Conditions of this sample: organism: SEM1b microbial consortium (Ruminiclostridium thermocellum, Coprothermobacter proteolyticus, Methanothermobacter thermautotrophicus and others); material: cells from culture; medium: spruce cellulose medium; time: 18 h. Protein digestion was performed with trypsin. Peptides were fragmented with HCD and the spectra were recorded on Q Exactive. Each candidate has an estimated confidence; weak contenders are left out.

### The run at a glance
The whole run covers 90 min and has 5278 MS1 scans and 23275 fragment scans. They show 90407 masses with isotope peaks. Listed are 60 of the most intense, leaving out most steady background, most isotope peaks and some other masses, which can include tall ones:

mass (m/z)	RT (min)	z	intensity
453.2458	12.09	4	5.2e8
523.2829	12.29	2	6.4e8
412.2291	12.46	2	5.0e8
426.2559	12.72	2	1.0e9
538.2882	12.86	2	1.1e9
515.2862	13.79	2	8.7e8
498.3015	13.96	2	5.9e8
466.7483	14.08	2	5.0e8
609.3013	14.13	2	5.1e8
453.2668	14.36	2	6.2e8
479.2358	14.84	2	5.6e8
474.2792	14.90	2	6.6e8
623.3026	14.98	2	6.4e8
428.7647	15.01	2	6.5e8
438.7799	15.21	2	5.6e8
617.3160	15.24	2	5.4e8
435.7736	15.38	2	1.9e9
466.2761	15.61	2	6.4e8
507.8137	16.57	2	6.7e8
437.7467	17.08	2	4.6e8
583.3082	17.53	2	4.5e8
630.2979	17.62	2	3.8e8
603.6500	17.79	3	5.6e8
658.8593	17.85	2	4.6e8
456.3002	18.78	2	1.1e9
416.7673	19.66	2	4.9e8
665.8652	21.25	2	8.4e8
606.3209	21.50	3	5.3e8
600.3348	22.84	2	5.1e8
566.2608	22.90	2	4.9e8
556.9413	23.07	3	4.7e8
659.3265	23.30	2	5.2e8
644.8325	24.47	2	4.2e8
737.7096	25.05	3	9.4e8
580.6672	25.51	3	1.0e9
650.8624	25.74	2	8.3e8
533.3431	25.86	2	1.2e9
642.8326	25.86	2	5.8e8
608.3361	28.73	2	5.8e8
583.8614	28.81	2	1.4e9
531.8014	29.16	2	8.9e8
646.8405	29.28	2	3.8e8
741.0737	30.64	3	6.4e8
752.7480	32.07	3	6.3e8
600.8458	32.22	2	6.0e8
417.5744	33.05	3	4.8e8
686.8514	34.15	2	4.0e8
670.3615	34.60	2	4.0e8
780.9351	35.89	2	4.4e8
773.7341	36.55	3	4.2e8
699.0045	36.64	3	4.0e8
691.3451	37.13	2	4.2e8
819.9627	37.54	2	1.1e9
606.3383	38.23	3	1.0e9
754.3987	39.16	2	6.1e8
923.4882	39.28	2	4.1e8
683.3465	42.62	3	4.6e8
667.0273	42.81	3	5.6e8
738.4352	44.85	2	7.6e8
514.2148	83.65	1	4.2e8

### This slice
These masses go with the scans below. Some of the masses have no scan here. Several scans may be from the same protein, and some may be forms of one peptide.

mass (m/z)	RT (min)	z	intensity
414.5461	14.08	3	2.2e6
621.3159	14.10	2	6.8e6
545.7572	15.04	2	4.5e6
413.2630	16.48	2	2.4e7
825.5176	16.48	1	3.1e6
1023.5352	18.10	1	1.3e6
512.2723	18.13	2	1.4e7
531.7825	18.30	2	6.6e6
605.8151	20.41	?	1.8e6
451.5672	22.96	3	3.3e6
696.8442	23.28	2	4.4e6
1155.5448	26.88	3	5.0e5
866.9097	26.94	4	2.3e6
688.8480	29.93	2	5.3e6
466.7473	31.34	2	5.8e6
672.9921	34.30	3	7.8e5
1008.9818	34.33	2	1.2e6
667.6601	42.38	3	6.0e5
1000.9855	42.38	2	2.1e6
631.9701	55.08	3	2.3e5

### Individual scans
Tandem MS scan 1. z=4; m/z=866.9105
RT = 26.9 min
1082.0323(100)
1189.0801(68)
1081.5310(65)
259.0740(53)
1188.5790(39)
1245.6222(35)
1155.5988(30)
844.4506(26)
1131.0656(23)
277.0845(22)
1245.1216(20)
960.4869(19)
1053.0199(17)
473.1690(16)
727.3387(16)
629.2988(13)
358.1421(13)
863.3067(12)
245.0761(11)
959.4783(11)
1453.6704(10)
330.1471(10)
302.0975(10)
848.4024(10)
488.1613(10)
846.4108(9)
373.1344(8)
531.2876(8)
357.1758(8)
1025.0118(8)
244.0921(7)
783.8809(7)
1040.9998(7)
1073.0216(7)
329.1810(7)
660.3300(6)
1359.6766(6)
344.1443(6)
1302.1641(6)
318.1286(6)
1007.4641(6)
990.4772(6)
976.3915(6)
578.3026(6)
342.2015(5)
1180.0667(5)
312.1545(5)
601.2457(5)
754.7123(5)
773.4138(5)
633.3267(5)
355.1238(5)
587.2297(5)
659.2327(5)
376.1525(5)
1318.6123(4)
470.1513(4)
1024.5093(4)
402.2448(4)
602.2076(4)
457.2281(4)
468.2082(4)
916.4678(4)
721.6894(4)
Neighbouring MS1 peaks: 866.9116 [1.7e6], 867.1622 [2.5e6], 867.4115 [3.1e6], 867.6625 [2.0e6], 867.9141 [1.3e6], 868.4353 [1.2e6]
Top candidate: EM(ox)VDEGADIIDVGGESTRPGHQPVDALEEINR [0.99]
Source protein: Dihydropteroate synthase (Cthe_2581, A3DIK2, Acetivibrio thermocellus)
Annotation:
  244.09 GAD internal
  245.08 DE internal
  259.07 b2-H2O+
  277.08 b2+
  302.10 DEG internal
  312.15 b3-CH4SO+
  318.13 EST internal
  342.20 DII internal
  344.14 VDE internal
  357.18 EIN internal
  358.14 b3-H2O+
  373.13 DEGA internal
  376.15 b3+
  402.24 y3+
  457.23 DIID internal
  473.17 b4-H2O+
  531.29 y4+
  578.30 y10++
  602.21 b5-H2O+
  633.33 y11-H2O++
  659.23 b6-H2O+
  660.33 y5+
  773.41 y6+
  844.45 y7+
  863.31 b8+
  916.47 y16++
  959.48 y8+
  976.39 b9+
  1024.51 y18++
  1025.01 y18++ isotope
  1053.02 y19++
  1073.02 y20-NH3++
  1081.53 y20++
  1082.03 y20++ isotope
  1131.07 y21++
  1155.60 y10+
  1180.07 y22-NH3++
  1188.58 y22++
  1189.08 y22++ isotope
  1245.12 y23++
  1245.62 y23++ isotope

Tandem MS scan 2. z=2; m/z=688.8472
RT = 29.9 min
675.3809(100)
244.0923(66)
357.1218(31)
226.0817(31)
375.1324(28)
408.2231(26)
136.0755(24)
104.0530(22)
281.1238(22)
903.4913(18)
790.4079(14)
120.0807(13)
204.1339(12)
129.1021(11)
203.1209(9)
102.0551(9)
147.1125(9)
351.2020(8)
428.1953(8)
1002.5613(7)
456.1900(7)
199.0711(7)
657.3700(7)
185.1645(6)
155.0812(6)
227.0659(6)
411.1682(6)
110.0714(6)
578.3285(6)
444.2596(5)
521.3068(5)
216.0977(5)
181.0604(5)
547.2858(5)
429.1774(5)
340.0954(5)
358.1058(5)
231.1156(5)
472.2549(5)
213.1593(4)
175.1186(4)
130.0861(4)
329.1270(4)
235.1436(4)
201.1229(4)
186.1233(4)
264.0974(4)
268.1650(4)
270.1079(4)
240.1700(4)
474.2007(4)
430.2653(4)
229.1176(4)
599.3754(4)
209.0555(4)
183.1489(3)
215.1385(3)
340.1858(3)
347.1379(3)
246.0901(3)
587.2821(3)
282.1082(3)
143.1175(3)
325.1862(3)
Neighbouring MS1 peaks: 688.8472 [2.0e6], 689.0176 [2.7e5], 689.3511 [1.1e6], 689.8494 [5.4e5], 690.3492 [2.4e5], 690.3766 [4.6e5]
Top candidate: ENMVIDPGIGFGK [0.99]
Source protein: Dihydropteroate synthase (Cthe_2581, A3DIK2, Acetivibrio thermocellus)
Annotation:
  102.06 a1+
  104.05 M immonium
  120.08 F immonium
  129.10 y1-H2O+
  130.09 y1-NH3+
  147.11 y1+
  155.08 PG internal
  185.16 VI-CO internal
  186.12 y2-H2O+
  201.12 ID-CO internal
  203.12 MV-CO internal
  204.13 y2+
  213.16 VI internal
  216.10 a2+
  226.08 b2-H2O+
  227.07 b2-NH3+
  229.12 ID internal
  231.12 MV internal
  244.09 b2+
  246.09 NM internal
  268.17 PGI internal
  270.11 DPG internal
  325.19 PGIG internal
  347.14 a3+
  351.20 y3+
  357.12 b3-H2O+
  358.11 b3-NH3+
  375.13 b3+
  408.22 y4+
  456.19 b4-H2O+
  472.25 PGIGF internal
  474.20 b4+
  521.31 y5+
  578.33 y6+
  587.28 b5+
  675.38 y7+
  790.41 y8+
  903.49 y9+
  1002.56 y10+

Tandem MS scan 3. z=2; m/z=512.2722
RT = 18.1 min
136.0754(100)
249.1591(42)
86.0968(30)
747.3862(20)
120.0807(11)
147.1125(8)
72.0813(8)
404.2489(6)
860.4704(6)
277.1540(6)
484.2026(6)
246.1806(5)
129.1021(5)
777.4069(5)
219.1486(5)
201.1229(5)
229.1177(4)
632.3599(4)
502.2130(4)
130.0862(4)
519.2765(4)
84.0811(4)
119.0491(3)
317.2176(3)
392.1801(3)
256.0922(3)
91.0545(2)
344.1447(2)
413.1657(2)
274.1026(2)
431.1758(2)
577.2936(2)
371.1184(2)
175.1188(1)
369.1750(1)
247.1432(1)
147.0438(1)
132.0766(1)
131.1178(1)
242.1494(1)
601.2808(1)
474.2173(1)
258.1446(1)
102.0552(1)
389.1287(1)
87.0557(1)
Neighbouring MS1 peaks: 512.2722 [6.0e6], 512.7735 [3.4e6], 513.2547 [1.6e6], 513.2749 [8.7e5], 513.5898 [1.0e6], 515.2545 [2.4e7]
Top candidate: YLDIDSAVK [0.99]
Source protein: Dihydropteroate synthase (Cthe_2581, A3DIK2, Acetivibrio thermocellus)
Annotation:
  72.08 V immonium
  84.08 K-NH3 immonium
  86.10 L/I immonium
  129.10 y1-H2O+
  130.09 y1-NH3+
  136.08 Y immonium
  147.11 y1+
  201.12 LD-CO internal
  229.12 LD internal
  246.18 y2+
  249.16 a2+
  256.09 DSA-H2O internal
  258.14 SAV internal
  274.10 DSA internal
  277.15 b2+
  317.22 y3+
  344.14 DID internal
  392.18 b3+
  404.25 y4+
  431.18 DIDS internal
  519.28 y5+
  632.36 y6+
  747.39 y7+
  860.47 y8+

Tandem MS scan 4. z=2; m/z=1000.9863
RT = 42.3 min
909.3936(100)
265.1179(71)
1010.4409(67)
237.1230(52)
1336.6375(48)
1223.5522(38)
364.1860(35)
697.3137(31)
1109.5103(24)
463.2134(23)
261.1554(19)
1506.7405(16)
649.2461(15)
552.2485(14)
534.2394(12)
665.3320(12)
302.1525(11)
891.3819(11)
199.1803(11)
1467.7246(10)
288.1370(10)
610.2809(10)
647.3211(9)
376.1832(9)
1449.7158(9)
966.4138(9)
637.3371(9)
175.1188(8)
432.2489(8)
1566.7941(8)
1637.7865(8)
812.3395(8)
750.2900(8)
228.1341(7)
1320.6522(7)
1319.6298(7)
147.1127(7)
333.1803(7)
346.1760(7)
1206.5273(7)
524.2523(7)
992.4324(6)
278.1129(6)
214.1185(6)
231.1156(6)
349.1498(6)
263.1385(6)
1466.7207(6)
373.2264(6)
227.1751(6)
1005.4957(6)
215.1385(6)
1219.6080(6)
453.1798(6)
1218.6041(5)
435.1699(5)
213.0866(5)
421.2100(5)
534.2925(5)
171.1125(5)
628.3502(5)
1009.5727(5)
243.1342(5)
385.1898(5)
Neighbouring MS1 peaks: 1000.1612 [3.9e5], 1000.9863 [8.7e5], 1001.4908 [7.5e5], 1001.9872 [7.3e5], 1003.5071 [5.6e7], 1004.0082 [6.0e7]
Top candidate: TYVMGILNVTPDSFSDGGK [0.99]
Source protein: Dihydropteroate synthase (Cthe_2581, A3DIK2, Acetivibrio thermocellus)
Annotation:
  147.11 y1+
  171.11 GI internal
  199.18 IL-CO internal
  213.09 PD internal
  214.12 NV internal
  227.18 IL internal
  228.13 LN internal
  231.12 VM internal
  237.12 a2+
  261.16 y3+
  263.14 YV internal
  265.12 b2+
  288.14 VMG internal
  302.15 MGI internal
  346.18 b3-H2O+
  364.19 b3+
  376.18 y4+
  463.21 y5+
  524.25 a5+
  534.24 b5-H2O+
  552.25 b5+
  610.28 y6+
  637.34 a6+
  647.32 b6-H2O+
  649.25 PDSFSD internal
  665.33 b6+
  697.31 y7+
  812.34 y8+
  891.38 y9-H2O+
  909.39 y9+
  992.43 y10-H2O+
  1010.44 y10+
  1109.51 y11+
  1206.53 y12-NH3+
  1223.55 y12+
  1336.64 y13+
  1449.72 y14+
  1506.74 y15+
  1637.79 y16+

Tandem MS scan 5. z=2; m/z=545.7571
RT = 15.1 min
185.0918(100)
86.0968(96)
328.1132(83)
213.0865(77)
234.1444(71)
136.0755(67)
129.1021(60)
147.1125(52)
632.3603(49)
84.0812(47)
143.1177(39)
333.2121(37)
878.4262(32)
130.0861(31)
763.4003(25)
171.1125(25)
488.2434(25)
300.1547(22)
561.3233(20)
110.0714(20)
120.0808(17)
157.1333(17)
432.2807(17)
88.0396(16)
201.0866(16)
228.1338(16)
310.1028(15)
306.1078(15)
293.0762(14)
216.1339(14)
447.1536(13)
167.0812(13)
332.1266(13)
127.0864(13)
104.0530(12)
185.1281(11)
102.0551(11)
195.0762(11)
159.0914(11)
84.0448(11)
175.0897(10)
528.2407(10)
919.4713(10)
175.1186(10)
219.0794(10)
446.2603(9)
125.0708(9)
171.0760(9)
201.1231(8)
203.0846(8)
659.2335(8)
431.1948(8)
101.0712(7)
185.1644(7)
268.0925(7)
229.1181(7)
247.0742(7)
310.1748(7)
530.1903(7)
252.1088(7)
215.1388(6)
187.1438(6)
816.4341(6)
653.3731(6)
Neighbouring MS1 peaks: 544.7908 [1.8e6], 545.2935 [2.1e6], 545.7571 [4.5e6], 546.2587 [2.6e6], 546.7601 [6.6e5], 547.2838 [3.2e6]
Top candidate: DPDMAEVVSK [0.99]
Source protein: Dihydropteroate synthase (Cthe_2581, A3DIK2, Acetivibrio thermocellus)
Annotation:
  84.04 E-H2O immonium
  84.08 K-NH3 immonium
  88.04 a1+
  102.06 E immonium
  104.05 M immonium
  129.10 y1-H2O+
  130.09 y1-NH3+
  147.11 y1+
  175.09 MA-CO internal
  185.09 a2+
  195.08 b2-H2O+
  201.09 AE internal
  201.12 EV-CO internal
  203.08 MA internal
  213.09 b2+
  216.13 y2-H2O+
  219.08 DM-CO internal
  229.12 EV internal
  234.14 y2+
  247.07 DM internal
  300.15 AEV internal
  310.10 b3-H2O+
  328.11 b3+
  332.13 MAE internal
  333.21 y3+
  431.19 MAEV internal
  432.28 y4+
  447.15 DMAE internal
  488.24 y9++
  530.19 b5+
  561.32 y5+
  632.36 y6+
  659.23 b6+
  763.40 y7+
  878.43 y8+

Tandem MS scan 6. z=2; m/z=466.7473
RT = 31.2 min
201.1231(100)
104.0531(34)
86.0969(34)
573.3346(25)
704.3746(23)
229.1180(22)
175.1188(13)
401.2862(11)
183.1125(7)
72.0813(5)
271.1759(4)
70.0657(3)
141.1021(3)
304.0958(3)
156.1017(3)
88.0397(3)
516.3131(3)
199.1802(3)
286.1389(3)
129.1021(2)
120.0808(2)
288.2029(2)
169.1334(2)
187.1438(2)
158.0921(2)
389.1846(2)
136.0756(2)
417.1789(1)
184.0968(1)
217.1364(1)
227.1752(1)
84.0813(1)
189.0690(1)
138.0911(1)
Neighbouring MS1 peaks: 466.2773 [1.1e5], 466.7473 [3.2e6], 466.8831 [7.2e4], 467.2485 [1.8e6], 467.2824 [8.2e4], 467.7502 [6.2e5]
Top candidate: DLMGDIIR [0.99]
Source protein: Dihydropteroate synthase (Cthe_2581, A3DIK2, Acetivibrio thermocellus)
Annotation:
  86.10 L/I immonium
  88.04 a1+
  104.05 M immonium
  158.09 y1-NH3+
  175.12 y1+
  189.07 MG internal
  199.18 II-CO internal
  201.12 a2+
  227.18 II internal
  229.12 b2+
  271.18 y2-NH3+
  286.14 GDI internal
  288.20 y2+
  304.10 MGD internal
  389.18 a4+
  401.29 y3+
  417.18 b4+
  516.31 y4+
  573.33 y5+
  704.37 y6+

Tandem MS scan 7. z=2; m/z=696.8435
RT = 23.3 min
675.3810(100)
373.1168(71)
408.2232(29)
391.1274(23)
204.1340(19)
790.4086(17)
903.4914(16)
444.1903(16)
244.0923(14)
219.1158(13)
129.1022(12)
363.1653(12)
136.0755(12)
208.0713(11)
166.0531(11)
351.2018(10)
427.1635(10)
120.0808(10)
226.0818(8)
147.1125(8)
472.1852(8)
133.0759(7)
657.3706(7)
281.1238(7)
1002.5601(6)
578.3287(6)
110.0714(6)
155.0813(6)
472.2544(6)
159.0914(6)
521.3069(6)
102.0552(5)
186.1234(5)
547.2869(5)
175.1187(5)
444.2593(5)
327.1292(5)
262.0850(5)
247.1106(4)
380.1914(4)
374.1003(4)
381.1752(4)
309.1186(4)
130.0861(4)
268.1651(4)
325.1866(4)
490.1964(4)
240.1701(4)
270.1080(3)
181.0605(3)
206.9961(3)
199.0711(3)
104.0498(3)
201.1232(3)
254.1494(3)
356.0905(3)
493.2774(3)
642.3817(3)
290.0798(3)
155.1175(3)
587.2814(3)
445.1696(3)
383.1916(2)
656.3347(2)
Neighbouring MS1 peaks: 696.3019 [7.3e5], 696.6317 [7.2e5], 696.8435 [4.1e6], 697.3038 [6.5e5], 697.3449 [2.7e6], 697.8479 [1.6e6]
Compared with scan 2, the neutral mass is about 15.99 Da heavier. The peaks in common include scan 2's y3+, y4+, y5+, y6+, y7+, y8+, y9+ and y10+. Shifted by that mass: that scan's b3+ to 391.13, b4+ to 490.20.
Top candidate: ENM(ox)VIDPGIGFGK [0.99]
Source protein: Dihydropteroate synthase (Cthe_2581, A3DIK2, Acetivibrio thermocellus)
Annotation:
  102.06 a1+
  120.08 F immonium
  129.10 y1-H2O+
  130.09 y1-NH3+
  147.11 y1+
  155.08 PG internal
  186.12 y2-H2O+
  204.13 y2+
  219.12 M(ox)V-CO internal
  226.08 b2-H2O+
  244.09 b2+
  247.11 M(ox)V internal
  262.09 NM(ox) internal
  268.17 PGI internal
  270.11 DPG internal
  325.19 PGIG internal
  327.13 b3-CH4SO+
  351.20 y3+
  373.12 b3-H2O+
  374.10 b3-NH3+
  383.19 IDPG internal
  391.13 b3+
  408.22 y4+
  472.19 b4-H2O+
  472.25 PGIGF internal
  490.20 b4+
  521.31 y5+
  578.33 y6+
  675.38 y7+
  790.41 y8+
  903.49 y9+
  1002.56 y10+

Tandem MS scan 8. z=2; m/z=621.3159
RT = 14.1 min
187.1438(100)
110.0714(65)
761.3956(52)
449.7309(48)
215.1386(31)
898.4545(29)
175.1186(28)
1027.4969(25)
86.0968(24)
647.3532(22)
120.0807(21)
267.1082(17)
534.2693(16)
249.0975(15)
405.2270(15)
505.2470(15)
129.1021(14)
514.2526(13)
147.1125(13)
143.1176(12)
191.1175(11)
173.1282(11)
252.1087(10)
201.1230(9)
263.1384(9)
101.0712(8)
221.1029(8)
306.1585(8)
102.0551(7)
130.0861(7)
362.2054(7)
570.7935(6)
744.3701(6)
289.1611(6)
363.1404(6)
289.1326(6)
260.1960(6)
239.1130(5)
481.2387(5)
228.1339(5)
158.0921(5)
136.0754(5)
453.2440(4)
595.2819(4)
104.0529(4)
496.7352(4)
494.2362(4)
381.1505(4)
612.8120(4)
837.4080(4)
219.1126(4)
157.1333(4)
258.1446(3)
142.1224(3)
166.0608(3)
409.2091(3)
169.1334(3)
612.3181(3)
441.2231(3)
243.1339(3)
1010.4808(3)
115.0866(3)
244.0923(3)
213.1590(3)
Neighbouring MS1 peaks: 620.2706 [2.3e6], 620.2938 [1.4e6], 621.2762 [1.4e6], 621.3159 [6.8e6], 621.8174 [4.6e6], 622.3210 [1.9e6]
Top candidate: TLEHNLEVMR [0.99]
Source protein: Dihydropteroate synthase (Cthe_2581, A3DIK2, Acetivibrio thermocellus)
Annotation:
  86.10 L/I immonium
  102.06 E immonium
  104.05 M immonium
  110.07 H immonium
  158.09 y1-NH3+
  175.12 y1+
  187.14 a2+
  215.14 b2+
  228.13 NL internal
  239.11 EH-CO internal
  243.13 LE internal
  249.10 EH-H2O internal
  252.11 HN internal
  267.11 EH internal
  289.13 y2-NH3+
  306.16 y2+
  363.14 EHN-H2O internal
  381.15 EHN internal
  405.23 y3+
  449.73 y7++
  453.24 a4+
  481.24 b4+
  494.24 LEHN internal
  505.25 y8-H2O++
  514.25 y8++
  534.27 y4+
  570.79 y9++
  595.28 b5+
  612.32 parent-H2O++
  647.35 y5+
  744.37 y6-NH3+
  761.40 y6+
  837.41 b7+
  898.45 y7+
  1027.50 y8+

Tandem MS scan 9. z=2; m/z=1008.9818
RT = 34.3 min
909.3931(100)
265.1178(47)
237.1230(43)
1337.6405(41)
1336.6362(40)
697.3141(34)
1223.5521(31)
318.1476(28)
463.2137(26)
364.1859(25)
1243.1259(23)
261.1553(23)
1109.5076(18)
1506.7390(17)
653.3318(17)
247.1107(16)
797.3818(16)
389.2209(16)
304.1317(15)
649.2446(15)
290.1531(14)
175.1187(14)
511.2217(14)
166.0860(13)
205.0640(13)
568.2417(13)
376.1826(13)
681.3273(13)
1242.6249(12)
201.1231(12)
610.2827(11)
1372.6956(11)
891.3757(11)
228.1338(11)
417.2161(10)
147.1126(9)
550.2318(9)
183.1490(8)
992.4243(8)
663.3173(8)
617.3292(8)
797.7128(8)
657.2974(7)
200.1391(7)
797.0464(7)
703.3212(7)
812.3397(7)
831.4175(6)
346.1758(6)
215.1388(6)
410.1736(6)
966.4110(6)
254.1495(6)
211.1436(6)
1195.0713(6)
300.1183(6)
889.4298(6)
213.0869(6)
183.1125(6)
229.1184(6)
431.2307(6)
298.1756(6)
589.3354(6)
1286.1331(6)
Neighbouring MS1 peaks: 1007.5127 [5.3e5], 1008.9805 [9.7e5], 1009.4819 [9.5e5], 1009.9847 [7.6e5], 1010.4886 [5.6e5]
Against scan 4, the neutral mass is about 15.99 Da heavier. Recurring here: scan 4's y6+, y7+, y8+, y9+, y11+, y12+, y13+ and y15+. Moved by the same mass: scan 4's b5+ to 568.24, b6+ to 681.33.
Top candidate: TYVM(ox)GILNVTPDSFSDGGK [0.99]
Source protein: Dihydropteroate synthase (Cthe_2581, A3DIK2, Acetivibrio thermocellus)
Annotation:
  147.11 y1+
  183.11 VT-H2O internal
  200.14 LN-CO internal
  201.12 VT internal
  205.06 M(ox)G internal
  213.09 PD internal
  228.13 LN internal
  237.12 a2+
  247.11 b2-H2O+
  261.16 y3+
  265.12 b2+
  298.18 VTP internal
  300.12 PDS internal
  304.13 VM(ox)G internal
  318.15 M(ox)GI internal
  346.18 b3-H2O+
  364.19 b3+
  376.18 y4+
  410.17 YVM(ox) internal
  417.22 VM(ox)GI internal
  431.23 M(ox)GIL internal
  463.21 y5+
  511.22 b4+
  550.23 b5-H2O+
  568.24 b5+
  610.28 y6+
  617.33 b6-CH4SO+
  649.24 PDSFSD internal
  653.33 a6+
  663.32 b6-H2O+
  681.33 b6+
  697.31 y7+
  812.34 y8+
  891.38 y9-H2O+
  909.39 y9+
  992.42 y10-H2O+
  1109.51 y11+
  1223.55 y12+
  1336.64 y13+
  1337.64 y13+ isotope
  1506.74 y15+

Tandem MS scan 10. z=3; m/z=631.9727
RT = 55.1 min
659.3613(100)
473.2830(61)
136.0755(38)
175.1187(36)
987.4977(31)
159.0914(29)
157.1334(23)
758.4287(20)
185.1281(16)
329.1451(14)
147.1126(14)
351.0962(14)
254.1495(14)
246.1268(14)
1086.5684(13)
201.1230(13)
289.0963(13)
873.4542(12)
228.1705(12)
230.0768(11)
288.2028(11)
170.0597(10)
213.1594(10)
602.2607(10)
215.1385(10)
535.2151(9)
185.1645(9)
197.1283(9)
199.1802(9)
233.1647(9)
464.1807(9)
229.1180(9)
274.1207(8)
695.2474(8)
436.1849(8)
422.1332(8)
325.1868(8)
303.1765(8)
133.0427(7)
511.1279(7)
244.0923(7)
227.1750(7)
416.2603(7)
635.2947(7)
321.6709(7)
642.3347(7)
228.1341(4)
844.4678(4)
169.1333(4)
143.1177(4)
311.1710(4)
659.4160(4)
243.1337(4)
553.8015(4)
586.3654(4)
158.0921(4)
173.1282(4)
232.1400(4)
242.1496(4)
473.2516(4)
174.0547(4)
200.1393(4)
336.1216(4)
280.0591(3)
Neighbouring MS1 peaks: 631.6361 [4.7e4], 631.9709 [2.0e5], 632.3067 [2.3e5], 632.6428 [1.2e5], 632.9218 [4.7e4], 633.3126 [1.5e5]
Top candidate: ALC(triox)AGAC(cam)IVNDVWGLQR [0.90]
Source protein: Dihydropteroate synthase (Cthe_2581, A3DIK2, Acetivibrio thermocellus)
Annotation:
  133.04 C(cam) immonium
  157.13 a2+
  158.09 y1-NH3+
  159.09 W immonium
  175.12 y1+
  185.13 b2+
  185.16 IV-CO internal
  213.16 IV internal
  230.08 ND internal
  242.15 LQ internal
  246.13 C(cam)I-CO internal
  274.12 C(cam)I internal
  280.06 C(triox)AG internal
  289.10 GAC(cam) internal
  303.18 y2+
  321.67 y5-NH3++
  329.15 VND internal
  336.12 b3+
  351.10 C(triox)AGA internal
  416.26 y3+
  436.18 a5+
  464.18 b5+
  473.28 y4+
  535.22 b6+
  642.33 y5-NH3+
  659.36 y5+
  695.25 b7+
  758.43 y6+
  873.45 y7+
  987.50 y8+
  1086.57 y9+

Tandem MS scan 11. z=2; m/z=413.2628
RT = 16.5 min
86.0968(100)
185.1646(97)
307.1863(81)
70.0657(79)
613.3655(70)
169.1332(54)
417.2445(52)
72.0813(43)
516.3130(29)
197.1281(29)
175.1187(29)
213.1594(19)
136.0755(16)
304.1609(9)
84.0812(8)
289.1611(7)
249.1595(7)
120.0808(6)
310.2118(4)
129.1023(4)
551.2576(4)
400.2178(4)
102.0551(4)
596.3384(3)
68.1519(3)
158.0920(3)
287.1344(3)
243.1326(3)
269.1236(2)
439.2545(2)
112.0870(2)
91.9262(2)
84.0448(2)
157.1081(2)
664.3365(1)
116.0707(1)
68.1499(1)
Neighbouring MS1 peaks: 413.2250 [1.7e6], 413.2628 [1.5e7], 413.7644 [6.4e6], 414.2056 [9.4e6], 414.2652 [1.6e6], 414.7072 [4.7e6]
Top candidate: VIPVIER [0.95]
Source protein: Dihydropteroate synthase (Cthe_2581, A3DIK2, Acetivibrio thermocellus)
Annotation:
  70.07 P immonium
  72.08 V immonium
  84.04 E-H2O immonium
  86.10 L/I immonium
  102.06 E immonium
  112.09 R-NH3 immonium
  157.11 y1-H2O+
  158.09 y1-NH3+
  169.13 PV-CO internal
  175.12 y1+
  185.16 a2+
  197.13 PV internal
  213.16 b2+
  243.13 IE internal
  287.13 y2-NH3+
  304.16 y2+
  307.19 y5++
  310.21 b3+
  400.22 y3-NH3+
  417.24 y3+
  439.25 PVIE internal
  516.31 y4+
  596.34 y5-NH3+
  613.37 y5+

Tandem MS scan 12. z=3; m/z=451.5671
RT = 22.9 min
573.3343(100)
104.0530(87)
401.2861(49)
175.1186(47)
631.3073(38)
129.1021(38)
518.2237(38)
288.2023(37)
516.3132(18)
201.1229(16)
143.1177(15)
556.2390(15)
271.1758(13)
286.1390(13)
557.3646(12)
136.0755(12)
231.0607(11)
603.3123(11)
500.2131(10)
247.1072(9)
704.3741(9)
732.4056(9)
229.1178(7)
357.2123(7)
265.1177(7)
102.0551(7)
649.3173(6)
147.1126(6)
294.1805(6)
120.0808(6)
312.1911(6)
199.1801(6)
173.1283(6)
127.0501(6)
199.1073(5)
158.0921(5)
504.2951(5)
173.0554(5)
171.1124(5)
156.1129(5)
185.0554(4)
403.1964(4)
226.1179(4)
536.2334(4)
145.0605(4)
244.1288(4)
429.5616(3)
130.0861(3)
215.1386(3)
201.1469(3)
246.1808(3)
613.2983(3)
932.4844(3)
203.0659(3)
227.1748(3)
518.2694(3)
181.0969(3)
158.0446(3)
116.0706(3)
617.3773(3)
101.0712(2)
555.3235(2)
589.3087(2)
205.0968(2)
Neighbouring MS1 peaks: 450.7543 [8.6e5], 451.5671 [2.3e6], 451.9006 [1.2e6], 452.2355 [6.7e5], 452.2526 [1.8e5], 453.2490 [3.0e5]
Against scan 6, this peptide measures about 420.20 Da heavier. Shared peaks include that scan's y1+, y2+, y3+, y4+, y5+ and y6+. Moved by the same mass: scan 6's b2+ to 649.32 (b5+ here).
Top candidate: EYKDLMGDIIR [0.99]
Source protein: Dihydropteroate synthase (Cthe_2581, A3DIK2, Acetivibrio thermocellus)
Annotation:
  102.06 a1+
  104.05 M immonium
  136.08 Y immonium
  145.06 GD-CO internal
  158.09 y1-NH3+
  173.06 GD internal
  175.12 y1+
  199.18 II-CO internal
  201.12 DL-CO internal
  201.15 y3++
  227.17 II internal
  229.12 DL internal
  244.13 KD internal
  265.12 a2+
  271.18 y2-NH3+
  286.14 GDI internal
  288.20 y2+
  357.21 KDL internal
  401.29 y3+
  403.20 b3-H2O+
  516.31 y4+
  518.22 b4-H2O+
  536.23 b4+
  555.32 y5-H2O+
  573.33 y5+
  631.31 b5-H2O+
  649.32 b5+
  704.37 y6+
  932.48 y8+

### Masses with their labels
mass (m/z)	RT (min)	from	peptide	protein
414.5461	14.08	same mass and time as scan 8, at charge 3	TLEHNLEVMR	Dihydropteroate synthase (A3DIK2)
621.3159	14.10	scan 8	TLEHNLEVMR	Dihydropteroate synthase (A3DIK2)
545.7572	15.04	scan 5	DPDMAEVVSK	Dihydropteroate synthase (A3DIK2)
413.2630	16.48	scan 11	VIPVIER	Dihydropteroate synthase (A3DIK2)
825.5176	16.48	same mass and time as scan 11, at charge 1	VIPVIER	Dihydropteroate synthase (A3DIK2)
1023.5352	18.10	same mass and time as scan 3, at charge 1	YLDIDSAVK	Dihydropteroate synthase (A3DIK2)
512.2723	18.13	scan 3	YLDIDSAVK	Dihydropteroate synthase (A3DIK2)
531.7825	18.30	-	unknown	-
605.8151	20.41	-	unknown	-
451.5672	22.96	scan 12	EYKDLMGDIIR	Dihydropteroate synthase (A3DIK2)
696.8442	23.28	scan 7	ENM(ox)VIDPGIGFGK	Dihydropteroate synthase (A3DIK2)
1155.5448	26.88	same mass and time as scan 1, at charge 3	EM(ox)VDEGADIIDVGGESTRPGHQPVDALEEINR	Dihydropteroate synthase (A3DIK2)
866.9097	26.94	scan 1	EM(ox)VDEGADIIDVGGESTRPGHQPVDALEEINR	Dihydropteroate synthase (A3DIK2)
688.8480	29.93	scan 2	ENMVIDPGIGFGK	Dihydropteroate synthase (A3DIK2)
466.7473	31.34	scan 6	DLMGDIIR	Dihydropteroate synthase (A3DIK2)
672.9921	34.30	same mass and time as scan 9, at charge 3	TYVM(ox)GILNVTPDSFSDGGK	Dihydropteroate synthase (A3DIK2)
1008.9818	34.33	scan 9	TYVM(ox)GILNVTPDSFSDGGK	Dihydropteroate synthase (A3DIK2)
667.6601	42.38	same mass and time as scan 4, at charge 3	TYVMGILNVTPDSFSDGGK	Dihydropteroate synthase (A3DIK2)
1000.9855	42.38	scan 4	TYVMGILNVTPDSFSDGGK	Dihydropteroate synthase (A3DIK2)
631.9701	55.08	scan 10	ALC(triox)AGAC(cam)IVNDVWGLQR	Dihydropteroate synthase (A3DIK2)

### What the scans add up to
- Scans 1, 2, 3, 4, 5, 6, 7, 8, 9, 10, 11 and 12: 10 peptides of Dihydropteroate synthase (Cthe_2581, A3DIK2, Acetivibrio thermocellus). These scans cover residues 139-166, 170-208, 230-256, 271-281 and 298-320 of its 393 residues.